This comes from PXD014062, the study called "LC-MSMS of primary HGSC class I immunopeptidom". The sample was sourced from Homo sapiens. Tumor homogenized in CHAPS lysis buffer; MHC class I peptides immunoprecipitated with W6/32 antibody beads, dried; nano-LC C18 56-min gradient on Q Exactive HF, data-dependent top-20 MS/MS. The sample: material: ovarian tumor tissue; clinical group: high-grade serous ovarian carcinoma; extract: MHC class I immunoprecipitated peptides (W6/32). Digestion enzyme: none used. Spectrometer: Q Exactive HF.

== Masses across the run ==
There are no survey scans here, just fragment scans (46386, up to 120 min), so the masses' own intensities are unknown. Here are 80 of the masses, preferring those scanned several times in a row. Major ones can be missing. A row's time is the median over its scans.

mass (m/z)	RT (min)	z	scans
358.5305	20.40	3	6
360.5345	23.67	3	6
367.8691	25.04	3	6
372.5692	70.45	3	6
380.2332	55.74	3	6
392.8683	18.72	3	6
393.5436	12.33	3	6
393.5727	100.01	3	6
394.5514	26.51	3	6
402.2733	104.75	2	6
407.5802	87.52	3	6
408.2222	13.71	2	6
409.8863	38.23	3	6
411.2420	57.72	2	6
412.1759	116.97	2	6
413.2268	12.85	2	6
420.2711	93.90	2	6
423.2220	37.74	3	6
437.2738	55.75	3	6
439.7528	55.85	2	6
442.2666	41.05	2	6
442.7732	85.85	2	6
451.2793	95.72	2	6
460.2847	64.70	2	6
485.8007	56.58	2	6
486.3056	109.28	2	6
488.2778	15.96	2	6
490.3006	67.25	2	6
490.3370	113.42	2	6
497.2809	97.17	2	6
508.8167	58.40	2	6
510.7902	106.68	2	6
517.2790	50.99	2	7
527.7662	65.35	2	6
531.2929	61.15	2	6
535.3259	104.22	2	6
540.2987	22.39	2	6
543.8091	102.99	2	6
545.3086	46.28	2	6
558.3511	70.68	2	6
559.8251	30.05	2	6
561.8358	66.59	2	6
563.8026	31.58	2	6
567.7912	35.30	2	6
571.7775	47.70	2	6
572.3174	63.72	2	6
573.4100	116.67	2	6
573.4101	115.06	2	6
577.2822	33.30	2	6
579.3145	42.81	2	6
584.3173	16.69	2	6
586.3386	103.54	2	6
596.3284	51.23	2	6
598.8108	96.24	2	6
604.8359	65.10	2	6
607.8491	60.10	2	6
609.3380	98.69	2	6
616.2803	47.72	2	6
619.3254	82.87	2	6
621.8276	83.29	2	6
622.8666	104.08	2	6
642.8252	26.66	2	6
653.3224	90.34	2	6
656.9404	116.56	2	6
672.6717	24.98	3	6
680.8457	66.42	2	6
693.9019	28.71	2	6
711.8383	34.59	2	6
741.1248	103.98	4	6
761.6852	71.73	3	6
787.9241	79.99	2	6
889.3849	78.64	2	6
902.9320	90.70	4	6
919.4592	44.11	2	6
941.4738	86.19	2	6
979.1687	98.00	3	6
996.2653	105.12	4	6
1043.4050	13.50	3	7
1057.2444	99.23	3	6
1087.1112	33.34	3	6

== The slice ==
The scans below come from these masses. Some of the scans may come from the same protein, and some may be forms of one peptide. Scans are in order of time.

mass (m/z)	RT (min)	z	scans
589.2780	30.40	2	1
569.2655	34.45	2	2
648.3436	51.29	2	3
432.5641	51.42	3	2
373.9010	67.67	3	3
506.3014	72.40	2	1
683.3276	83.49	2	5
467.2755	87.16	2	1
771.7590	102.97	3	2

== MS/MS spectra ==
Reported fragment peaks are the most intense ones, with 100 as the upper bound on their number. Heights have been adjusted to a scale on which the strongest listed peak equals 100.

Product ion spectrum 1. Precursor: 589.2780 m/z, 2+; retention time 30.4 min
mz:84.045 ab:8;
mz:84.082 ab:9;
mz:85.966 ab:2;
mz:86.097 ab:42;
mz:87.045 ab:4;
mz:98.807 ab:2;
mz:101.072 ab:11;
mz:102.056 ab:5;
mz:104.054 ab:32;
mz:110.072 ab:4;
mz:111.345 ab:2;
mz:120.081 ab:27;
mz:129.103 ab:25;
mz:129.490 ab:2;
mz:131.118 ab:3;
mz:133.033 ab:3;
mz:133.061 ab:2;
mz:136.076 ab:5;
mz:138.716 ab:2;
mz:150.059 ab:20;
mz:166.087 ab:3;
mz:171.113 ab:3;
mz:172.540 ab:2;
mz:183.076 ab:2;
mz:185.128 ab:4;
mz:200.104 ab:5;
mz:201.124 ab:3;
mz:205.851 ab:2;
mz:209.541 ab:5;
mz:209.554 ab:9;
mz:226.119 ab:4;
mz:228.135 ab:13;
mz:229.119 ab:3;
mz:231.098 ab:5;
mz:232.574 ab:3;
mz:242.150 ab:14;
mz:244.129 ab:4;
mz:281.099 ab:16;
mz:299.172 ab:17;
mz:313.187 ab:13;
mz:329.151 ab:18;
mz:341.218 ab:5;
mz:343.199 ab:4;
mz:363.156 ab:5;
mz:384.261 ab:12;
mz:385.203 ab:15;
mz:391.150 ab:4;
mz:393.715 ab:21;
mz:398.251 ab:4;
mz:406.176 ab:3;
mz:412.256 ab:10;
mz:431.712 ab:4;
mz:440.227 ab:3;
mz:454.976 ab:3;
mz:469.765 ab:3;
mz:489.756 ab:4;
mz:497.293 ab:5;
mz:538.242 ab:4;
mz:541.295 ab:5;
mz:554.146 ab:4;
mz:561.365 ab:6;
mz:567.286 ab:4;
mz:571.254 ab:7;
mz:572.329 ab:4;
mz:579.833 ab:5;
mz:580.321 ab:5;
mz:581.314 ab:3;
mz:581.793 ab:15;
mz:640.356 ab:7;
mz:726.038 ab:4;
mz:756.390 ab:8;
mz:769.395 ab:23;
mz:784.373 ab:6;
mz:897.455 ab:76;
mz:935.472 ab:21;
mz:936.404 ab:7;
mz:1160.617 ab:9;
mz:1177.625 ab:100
Ranking: {"IQRQNEQMM": "confident, 99%"}
Source protein: Guanylate-binding protein 5 (GBP5, Q96PP8)
Peak assignments: 897.46 b7+; 86.10 Imm-L/I; 104.05 Imm-M; 769.40 b6+; 150.06 y1+; 281.10 y2+; 385.20 b6++; 242.15 b2+; 101.07 Imm-Q; 84.05 Imm-E-H2O; 640.36 b5+; 936.40 y7+; 102.06 Imm-E; 398.25 b3+; 391.15 y3-H2O+; 440.23 b7-H2O++

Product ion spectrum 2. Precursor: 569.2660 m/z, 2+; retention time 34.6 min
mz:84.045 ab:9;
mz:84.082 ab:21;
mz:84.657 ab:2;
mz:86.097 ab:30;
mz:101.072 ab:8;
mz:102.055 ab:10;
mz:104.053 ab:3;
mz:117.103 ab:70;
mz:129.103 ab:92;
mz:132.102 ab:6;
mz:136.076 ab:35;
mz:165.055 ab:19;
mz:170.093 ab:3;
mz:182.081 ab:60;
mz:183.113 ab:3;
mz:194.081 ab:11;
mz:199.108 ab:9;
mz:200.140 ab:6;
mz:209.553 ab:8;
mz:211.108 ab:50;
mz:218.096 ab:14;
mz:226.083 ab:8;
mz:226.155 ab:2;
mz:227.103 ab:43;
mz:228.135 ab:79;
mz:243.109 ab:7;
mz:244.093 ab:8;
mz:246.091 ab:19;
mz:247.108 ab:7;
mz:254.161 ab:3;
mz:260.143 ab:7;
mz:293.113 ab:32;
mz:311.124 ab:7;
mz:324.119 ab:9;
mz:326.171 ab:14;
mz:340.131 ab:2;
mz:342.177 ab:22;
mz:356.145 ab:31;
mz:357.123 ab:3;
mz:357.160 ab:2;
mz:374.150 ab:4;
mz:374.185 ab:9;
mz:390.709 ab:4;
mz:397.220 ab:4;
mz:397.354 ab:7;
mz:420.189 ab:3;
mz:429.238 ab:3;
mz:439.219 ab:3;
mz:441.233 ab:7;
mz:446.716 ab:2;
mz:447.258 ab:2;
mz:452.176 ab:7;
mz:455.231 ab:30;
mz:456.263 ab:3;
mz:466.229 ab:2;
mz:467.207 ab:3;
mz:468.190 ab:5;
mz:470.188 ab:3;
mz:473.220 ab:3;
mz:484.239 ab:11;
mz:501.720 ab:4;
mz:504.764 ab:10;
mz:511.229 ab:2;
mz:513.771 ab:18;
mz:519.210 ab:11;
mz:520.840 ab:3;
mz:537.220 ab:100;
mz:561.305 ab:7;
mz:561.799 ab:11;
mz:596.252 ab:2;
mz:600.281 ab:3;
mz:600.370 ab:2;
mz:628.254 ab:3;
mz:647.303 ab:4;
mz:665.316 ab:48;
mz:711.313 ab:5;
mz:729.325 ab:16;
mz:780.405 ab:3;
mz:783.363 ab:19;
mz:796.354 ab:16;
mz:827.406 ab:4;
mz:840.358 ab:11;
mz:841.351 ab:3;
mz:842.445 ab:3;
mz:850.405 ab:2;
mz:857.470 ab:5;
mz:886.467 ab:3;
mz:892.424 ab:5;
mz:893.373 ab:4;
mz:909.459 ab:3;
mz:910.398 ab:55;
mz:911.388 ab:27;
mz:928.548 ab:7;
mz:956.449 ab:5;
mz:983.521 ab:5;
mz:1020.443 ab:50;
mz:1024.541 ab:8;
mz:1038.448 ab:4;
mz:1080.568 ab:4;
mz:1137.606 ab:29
Ranking: {"VQNMKPEEY": "confident, 99%"}
Source protein: Interferon-induced helicase C domain-containing protein 1 (IFIH1, Q9BYX4)
Peak assignments: 537.22 y4+; 228.14 b2+; 182.08 y1+; 910.40 y7+; 211.11 b2-NH3+; 1020.44 y8-H2O+; 665.32 y5+; 227.10 internal PE; 136.08 Imm-Y; 293.11 y2-H2O+; 356.15 internal PEE; 342.18 b3+; 84.08 Imm-K-NH3; 246.09 internal NM; 796.35 y6+; 218.10 internal NM-CO; 484.24 internal KPEE; 519.21 y4-H2O+; 102.06 Imm-E; 84.05 Imm-E-H2O; 374.19 internal NMK; 199.11 internal PE-CO; 101.07 Imm-Q; 311.12 y2+; 260.14 internal MK; 243.11 internal QN; 200.14 a2+; 956.45 b8+; 893.37 y7-NH3+; 1038.45 y8+; 647.30 y5-H2O+; 827.41 b7+; 374.15 internal QNM; 473.22 b4+; 104.05 Imm-M; 226.16 internal KP

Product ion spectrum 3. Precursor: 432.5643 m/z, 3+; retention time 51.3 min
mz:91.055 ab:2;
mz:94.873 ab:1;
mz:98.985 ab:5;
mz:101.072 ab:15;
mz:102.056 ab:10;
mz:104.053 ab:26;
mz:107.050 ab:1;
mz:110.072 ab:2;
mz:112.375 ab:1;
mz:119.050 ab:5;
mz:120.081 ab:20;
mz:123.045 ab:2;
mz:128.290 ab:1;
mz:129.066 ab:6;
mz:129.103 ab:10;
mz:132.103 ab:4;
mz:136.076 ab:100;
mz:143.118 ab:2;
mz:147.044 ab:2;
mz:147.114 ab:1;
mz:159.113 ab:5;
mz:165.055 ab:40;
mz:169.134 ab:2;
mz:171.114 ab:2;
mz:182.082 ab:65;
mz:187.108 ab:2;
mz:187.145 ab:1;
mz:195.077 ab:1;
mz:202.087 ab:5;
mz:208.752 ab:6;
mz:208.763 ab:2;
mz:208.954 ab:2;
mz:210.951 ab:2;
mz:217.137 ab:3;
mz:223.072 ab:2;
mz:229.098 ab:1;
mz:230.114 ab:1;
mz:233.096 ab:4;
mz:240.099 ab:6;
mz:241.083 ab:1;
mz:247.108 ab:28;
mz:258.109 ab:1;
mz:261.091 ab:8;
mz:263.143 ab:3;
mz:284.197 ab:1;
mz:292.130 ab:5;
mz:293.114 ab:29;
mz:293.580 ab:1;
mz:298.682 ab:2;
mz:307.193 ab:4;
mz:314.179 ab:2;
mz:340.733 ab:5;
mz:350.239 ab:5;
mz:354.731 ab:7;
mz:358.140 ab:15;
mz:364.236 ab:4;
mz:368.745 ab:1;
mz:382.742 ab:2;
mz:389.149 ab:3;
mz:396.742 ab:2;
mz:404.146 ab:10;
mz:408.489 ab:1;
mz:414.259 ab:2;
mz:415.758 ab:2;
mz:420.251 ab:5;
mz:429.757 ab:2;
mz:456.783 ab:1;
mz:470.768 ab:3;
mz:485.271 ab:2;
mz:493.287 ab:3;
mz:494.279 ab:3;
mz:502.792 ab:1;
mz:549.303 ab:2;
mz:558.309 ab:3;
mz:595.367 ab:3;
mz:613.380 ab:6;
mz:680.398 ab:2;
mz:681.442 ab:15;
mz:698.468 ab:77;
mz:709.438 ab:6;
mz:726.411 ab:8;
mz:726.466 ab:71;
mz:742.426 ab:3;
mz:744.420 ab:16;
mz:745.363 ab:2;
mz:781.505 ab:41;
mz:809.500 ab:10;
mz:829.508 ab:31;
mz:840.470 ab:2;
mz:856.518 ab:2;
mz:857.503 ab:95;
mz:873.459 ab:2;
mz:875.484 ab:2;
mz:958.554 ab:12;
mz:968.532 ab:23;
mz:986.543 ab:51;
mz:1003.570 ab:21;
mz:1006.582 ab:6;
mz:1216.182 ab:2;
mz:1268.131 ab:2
Ranking: {"KLRNTIMEQY": "confident, 99%"}
Source protein: Interferon-induced helicase C domain-containing protein 1 (IFIH1, Q9BYX4)
Peak assignments: 136.08 Imm-Y; 857.50 b7+; 698.47 a6+; 726.47 b6+; 182.08 y1+; 986.54 b8+; 829.51 a7+; 293.11 y2-NH3+; 104.05 Imm-M; 968.53 b8-H2O+; 101.07 Imm-Q; 958.55 a8+; 102.06 Imm-E; 261.09 internal ME; 354.73 b6-H2O++; 709.44 b6-NH3+; 613.38 b5+; 240.10 internal EQ-H2O; 420.25 b7-H2O++; 292.13 y2-H2O+; 307.19 b5++; 233.10 internal ME-CO; 389.15 internal MEQ; 595.37 b5-H2O+; 298.68 b5-NH3++; 840.47 b7-NH3+; 258.11 internal EQ; 230.11 internal EQ-CO

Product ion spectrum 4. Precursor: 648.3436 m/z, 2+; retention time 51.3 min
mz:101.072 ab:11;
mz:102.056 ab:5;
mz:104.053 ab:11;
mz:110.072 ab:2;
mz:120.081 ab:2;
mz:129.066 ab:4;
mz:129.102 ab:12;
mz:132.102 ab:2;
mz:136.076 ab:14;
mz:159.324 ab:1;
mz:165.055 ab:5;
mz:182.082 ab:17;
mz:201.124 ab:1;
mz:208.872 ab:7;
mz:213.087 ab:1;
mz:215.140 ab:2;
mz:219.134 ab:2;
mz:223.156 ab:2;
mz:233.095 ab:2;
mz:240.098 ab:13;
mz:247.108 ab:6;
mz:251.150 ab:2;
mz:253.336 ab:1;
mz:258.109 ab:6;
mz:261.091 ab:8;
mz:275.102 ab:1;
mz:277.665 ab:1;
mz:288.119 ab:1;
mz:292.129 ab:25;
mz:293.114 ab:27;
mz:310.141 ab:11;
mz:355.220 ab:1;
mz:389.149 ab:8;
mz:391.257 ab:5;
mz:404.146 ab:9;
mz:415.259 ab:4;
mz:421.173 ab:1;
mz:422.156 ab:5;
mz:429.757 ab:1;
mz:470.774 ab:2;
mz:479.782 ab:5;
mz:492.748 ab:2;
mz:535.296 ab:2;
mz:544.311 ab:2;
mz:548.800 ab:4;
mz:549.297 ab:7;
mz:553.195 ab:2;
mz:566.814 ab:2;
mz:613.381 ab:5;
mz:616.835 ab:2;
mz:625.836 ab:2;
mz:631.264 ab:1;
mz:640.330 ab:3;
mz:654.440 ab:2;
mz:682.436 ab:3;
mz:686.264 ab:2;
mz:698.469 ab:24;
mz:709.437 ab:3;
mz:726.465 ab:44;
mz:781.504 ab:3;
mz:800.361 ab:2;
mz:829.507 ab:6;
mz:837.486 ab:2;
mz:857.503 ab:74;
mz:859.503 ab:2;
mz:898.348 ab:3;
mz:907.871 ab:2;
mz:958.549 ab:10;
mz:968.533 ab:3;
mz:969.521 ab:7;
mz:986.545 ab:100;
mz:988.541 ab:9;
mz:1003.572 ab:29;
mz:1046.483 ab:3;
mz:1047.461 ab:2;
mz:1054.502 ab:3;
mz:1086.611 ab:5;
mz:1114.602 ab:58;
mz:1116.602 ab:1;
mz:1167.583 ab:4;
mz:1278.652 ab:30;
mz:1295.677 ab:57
The same neutral mass as scan 3, at another charge and at about the same time. The peaks in common include that scan's b5+, b6+, b7+, b8+ and y1+.
Ranking: {"KLRNTIMEQY": "confident, 99%"}
Source protein: Interferon-induced helicase C domain-containing protein 1 (IFIH1, Q9BYX4)
Peak assignments: 986.55 b8+; 857.50 b7+; 1114.60 b9+; 1295.68 precursor+; 726.47 b6+; 293.11 y2-NH3+; 292.13 y2-H2O+; 698.47 a6+; 182.08 y1+; 136.08 Imm-Y; 240.10 internal EQ-H2O; 101.07 Imm-Q; 104.05 Imm-M; 310.14 y2+; 958.55 a8+; 261.09 internal ME; 389.15 internal MEQ; 549.30 b9-NH3++; 969.52 b8-NH3+; 829.51 a7+; 258.11 internal EQ; 613.38 b5+; 1086.61 a9+; 422.16 y3-NH3+; 102.06 Imm-E; 548.80 b9-H2O++; 1167.58 y9+; 709.44 b6-NH3+; 968.53 b8-H2O+; 1054.50 y8+; 233.10 internal ME-CO; 553.20 y4-NH3+; 215.14 internal TI; 421.17 y3-H2O+; 355.22 b6-NH3++

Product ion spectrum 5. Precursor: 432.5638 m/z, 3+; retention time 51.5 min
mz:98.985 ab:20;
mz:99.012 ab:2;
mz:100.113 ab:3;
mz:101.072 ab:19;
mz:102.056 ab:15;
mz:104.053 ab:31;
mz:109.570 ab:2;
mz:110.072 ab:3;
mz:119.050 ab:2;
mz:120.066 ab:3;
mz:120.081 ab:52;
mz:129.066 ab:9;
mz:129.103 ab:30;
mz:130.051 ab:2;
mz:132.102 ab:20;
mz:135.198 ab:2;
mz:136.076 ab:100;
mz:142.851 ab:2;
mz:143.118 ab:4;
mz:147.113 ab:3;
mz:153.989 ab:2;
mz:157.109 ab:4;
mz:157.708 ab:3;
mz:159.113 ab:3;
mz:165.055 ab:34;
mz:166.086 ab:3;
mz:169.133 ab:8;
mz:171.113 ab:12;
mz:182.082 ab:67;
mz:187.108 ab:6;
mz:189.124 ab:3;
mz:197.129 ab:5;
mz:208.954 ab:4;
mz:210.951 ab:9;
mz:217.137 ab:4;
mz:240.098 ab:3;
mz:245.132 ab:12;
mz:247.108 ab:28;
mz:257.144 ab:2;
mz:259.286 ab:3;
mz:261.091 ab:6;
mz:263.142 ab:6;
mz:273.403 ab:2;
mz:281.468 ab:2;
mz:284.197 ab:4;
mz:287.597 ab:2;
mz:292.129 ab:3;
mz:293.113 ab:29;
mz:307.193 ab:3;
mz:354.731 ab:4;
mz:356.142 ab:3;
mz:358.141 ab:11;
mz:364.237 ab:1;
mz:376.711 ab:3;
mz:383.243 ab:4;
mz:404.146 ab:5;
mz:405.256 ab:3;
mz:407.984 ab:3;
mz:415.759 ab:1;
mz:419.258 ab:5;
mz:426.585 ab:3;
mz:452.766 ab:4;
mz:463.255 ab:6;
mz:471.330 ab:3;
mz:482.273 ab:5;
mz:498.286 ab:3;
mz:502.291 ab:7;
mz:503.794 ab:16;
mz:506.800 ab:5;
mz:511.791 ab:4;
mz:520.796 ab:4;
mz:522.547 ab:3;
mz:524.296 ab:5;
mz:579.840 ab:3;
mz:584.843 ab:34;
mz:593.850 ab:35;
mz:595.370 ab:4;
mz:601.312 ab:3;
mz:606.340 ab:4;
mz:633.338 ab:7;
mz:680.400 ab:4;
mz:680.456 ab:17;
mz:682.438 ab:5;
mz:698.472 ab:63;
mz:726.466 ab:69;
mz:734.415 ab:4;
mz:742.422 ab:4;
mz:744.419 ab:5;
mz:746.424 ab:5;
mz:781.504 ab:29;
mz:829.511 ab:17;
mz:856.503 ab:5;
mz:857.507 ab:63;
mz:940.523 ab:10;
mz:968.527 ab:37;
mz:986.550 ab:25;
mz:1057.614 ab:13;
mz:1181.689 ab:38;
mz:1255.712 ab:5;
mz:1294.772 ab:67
Same precursor as scan 3 and at about the same time. The peaks in common include scan 3's b5++, b6+, b7+, b8+ and y1+.
Ranking: {"KLRNTIMEQY": "confident, 99%"}
Source protein: Interferon-induced helicase C domain-containing protein 1 (IFIH1, Q9BYX4)
Peak assignments: 136.08 Imm-Y; 726.47 b6+; 182.08 y1+; 857.51 b7+; 698.47 a6+; 104.05 Imm-M; 293.11 y2-NH3+; 986.55 b8+; 101.07 Imm-Q; 829.51 a7+; 102.06 Imm-E; 595.37 b5-H2O+; 354.73 b6-H2O++; 292.13 y2-H2O+; 307.19 b5++

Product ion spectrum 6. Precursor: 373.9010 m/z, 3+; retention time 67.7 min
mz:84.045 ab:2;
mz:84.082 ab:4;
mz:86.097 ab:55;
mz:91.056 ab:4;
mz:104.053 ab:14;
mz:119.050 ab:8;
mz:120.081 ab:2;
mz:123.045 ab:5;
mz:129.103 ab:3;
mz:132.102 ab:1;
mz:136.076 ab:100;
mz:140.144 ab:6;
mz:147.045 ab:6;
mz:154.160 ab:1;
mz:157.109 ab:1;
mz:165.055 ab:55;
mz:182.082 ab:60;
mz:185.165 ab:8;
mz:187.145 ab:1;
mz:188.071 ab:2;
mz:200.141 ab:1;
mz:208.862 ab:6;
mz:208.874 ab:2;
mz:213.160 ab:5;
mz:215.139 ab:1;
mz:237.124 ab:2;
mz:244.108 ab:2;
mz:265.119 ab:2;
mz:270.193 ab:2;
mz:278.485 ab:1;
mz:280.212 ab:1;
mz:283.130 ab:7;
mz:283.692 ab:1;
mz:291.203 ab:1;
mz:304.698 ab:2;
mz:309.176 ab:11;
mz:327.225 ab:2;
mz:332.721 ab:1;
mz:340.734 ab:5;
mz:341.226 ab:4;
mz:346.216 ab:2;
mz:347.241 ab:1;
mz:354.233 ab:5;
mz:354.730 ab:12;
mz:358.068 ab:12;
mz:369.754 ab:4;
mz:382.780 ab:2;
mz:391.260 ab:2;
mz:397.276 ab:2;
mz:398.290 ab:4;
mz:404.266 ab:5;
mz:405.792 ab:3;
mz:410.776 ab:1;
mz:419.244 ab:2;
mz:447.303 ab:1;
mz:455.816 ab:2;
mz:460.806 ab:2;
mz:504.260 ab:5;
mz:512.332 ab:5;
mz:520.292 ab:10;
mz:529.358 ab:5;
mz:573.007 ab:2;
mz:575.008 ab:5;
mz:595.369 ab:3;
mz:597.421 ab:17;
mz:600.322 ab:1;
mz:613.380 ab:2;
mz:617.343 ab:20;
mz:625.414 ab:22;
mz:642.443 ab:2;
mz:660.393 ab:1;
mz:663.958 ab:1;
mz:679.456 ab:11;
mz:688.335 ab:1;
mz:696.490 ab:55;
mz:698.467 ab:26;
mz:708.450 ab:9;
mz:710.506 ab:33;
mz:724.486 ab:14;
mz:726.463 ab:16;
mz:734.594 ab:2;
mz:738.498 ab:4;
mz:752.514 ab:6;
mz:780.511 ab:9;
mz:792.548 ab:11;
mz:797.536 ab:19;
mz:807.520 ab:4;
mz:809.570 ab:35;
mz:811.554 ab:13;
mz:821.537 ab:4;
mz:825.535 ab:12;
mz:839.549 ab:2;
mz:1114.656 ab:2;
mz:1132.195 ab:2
Ranking: {"RLKNLVLTY": "confident, 99%"}
Source protein: Guanylate-binding protein 5 (GBP5, Q96PP8)
Peak assignments: 136.08 Imm-Y; 182.08 y1+; 86.10 Imm-L/I; 696.49 a6+; 625.41 b5+; 597.42 a5+; 724.49 b6+; 283.13 y2+; 512.33 b4+; 354.23 b6-NH3++; 84.08 Imm-K-NH3; 398.29 b3+; 270.19 b2+; 304.70 b5-NH3++; 460.81 b8-H2O++; 265.12 y2-H2O+; 410.78 b7-NH3++

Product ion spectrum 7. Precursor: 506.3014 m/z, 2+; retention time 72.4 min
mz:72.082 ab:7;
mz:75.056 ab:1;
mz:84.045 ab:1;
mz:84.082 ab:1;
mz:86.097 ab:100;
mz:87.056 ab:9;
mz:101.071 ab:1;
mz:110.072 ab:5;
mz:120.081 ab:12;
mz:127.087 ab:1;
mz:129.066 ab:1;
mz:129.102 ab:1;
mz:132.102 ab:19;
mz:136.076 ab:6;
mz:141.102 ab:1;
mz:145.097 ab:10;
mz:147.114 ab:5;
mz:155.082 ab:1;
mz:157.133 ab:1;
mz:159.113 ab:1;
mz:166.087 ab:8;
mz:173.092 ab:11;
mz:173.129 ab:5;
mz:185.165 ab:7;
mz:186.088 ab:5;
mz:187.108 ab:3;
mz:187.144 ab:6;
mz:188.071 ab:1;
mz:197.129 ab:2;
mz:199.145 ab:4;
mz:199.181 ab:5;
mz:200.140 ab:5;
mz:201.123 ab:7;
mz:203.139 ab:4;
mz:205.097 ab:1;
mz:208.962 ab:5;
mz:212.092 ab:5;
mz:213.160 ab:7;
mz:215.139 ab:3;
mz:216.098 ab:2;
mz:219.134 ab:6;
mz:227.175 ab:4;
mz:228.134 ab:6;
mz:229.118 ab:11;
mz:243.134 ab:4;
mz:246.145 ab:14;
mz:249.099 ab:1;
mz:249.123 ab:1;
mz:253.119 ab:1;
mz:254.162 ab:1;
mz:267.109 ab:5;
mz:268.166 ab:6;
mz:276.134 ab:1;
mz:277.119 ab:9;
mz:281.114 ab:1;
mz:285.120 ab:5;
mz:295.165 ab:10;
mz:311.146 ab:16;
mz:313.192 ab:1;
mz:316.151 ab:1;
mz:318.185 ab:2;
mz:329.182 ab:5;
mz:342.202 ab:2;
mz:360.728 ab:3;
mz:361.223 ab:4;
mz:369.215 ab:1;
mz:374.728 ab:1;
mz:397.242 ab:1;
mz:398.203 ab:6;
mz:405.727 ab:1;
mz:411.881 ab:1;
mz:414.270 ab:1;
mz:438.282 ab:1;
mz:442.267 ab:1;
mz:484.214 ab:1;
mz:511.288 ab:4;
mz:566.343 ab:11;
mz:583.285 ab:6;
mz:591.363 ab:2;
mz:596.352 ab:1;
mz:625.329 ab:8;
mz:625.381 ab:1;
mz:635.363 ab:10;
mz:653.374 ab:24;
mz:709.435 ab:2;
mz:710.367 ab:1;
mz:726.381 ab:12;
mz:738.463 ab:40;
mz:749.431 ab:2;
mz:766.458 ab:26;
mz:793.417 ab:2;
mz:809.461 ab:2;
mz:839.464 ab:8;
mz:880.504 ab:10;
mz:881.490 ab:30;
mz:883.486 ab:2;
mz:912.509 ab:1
Ranking: {"APRLQSLNL": "confident, 98%"}
Source protein: Leucine-rich repeat-containing protein 47 (LRRC47, Q8N1G4)
Peak assignments: 86.10 Imm-L/I; 738.46 a7+; 766.46 b7+; 653.37 b6+; 132.10 y1+; 246.15 y2+; 566.34 b5+; 229.12 y2-NH3+; 880.50 b8+; 635.36 b6-H2O+; 87.06 Imm-N; 228.13 y2-H2O+; 329.18 internal LQS; 749.43 b7-NH3+; 342.20 y3-NH3+; 318.19 b6-H2O++; 625.38 a6+; 442.27 internal LQSL; 438.28 b4+; 101.07 Imm-Q; 141.10 a2+; 84.05 Imm-Q-NH3; 374.73 b7-H2O++

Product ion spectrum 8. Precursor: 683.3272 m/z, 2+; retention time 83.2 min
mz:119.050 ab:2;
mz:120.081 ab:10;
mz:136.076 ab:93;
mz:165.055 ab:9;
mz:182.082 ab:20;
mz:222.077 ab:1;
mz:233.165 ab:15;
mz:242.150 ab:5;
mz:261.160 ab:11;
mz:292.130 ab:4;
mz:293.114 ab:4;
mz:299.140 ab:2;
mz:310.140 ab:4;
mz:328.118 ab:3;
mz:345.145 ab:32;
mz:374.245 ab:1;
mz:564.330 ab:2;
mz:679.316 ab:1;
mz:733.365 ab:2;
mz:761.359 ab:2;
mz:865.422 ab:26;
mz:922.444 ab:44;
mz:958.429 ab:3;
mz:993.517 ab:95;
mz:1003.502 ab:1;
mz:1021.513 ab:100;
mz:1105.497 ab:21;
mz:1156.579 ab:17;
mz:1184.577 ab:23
Ranking: {"FIFREGDGVYY": "confident, 99%"}
Source protein: RNA polymerase II-associated factor 1 homolog (PAF1, Q8N7H5)
Peak assignments: 1021.51 b9+; 993.52 a9+; 136.08 Imm-Y; 922.44 b8+; 345.15 y2+; 865.42 b7+; 1184.58 b10+; 1105.50 y9+; 182.08 y1+; 1156.58 a10+; 233.17 a2+; 261.16 b2+; 120.08 Imm-F; 958.43 y8+; 564.33 b4+; 733.37 b6-NH3+; 1003.50 b9-H2O+

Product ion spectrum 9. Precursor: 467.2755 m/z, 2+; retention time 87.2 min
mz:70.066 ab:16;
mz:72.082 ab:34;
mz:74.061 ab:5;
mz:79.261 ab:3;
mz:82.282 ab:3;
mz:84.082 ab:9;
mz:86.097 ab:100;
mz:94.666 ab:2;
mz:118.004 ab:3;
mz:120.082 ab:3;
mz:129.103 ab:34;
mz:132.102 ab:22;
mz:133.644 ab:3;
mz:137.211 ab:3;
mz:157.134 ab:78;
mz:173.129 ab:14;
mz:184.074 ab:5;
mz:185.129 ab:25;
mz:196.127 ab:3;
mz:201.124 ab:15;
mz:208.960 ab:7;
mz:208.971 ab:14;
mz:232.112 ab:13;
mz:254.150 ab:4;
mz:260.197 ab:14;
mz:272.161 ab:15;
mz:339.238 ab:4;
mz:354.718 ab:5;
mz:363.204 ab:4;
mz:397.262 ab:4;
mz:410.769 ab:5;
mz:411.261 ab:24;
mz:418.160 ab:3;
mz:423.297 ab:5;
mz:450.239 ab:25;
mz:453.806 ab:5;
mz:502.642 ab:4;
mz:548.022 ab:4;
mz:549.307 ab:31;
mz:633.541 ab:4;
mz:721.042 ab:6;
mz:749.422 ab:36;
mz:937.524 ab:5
Ranking: {"ALSLVSCKL": "confident, 99%"}
Source protein: DNA damage-binding protein 1 (DDB1, Q16531)
Peak assignments: 86.10 Imm-L/I; 157.13 a2+; 749.42 y7+; 72.08 Imm-V; 549.31 y5+; 450.24 y4+; 185.13 b2+; 132.10 y1+; 201.12 internal LS; 272.16 b3+; 173.13 internal LS-CO; 260.20 y2+; 232.11 internal CK; 84.08 Imm-K-NH3; 254.15 b3-H2O+; 363.20 y3+

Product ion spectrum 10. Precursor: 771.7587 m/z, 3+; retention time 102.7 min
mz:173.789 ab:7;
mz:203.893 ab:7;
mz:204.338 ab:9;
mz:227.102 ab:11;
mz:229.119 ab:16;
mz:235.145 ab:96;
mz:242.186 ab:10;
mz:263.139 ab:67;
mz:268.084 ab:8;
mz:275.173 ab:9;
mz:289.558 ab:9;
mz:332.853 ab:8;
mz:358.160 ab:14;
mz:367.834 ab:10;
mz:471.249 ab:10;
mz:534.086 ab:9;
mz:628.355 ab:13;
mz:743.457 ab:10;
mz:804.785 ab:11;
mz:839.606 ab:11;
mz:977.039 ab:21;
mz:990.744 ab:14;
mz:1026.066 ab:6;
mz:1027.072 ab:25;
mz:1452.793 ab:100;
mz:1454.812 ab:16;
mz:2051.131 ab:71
Ranking: {"VYVEELKPTPEGDLEILLQK": "possible, 60%"}
Source protein: Beta-lactoglobulin (LGB, P02754, Bos taurus), a common contaminant, if the peptide is right
Peak assignments: 1452.79 y13+; 235.15 a2+; 2051.13 y18+; 263.14 b2+; 229.12 internal VE; 358.16 internal VEE; 227.10 internal PE; 242.19 internal LK; 471.25 b8-NH3++; 275.17 y2+; 1026.07 y18++

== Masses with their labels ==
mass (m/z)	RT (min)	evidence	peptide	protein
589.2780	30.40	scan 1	IQRQNEQMM	GBP5
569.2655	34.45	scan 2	VQNMKPEEY	IFIH1
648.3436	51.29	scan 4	KLRNTIMEQY	IFIH1
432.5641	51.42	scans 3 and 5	KLRNTIMEQY	IFIH1
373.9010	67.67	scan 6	RLKNLVLTY	GBP5
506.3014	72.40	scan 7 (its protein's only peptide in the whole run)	APRLQSLNL	LRRC47 (rests on one peptide)
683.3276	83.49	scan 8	FIFREGDGVYY	PAF1
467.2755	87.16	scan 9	ALSLVSCKL	DDB1
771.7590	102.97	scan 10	VYVEELKPTPEGDLEILLQK (uncertain)	LGB of Bos taurus, a contaminant, if the peptide is right

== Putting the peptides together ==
- Scans 1 and 6: 2 peptides of Guanylate-binding protein 5 (GBP5, Q96PP8). These scans cover residues 290-298 and 507-515 of its 586 residues.
- Scans 2, 3, 4 and 5: 2 peptides of Interferon-induced helicase C domain-containing protein 1 (IFIH1, Q9BYX4). These scans cover residues 703-712 and 861-869 of its 1025 residues.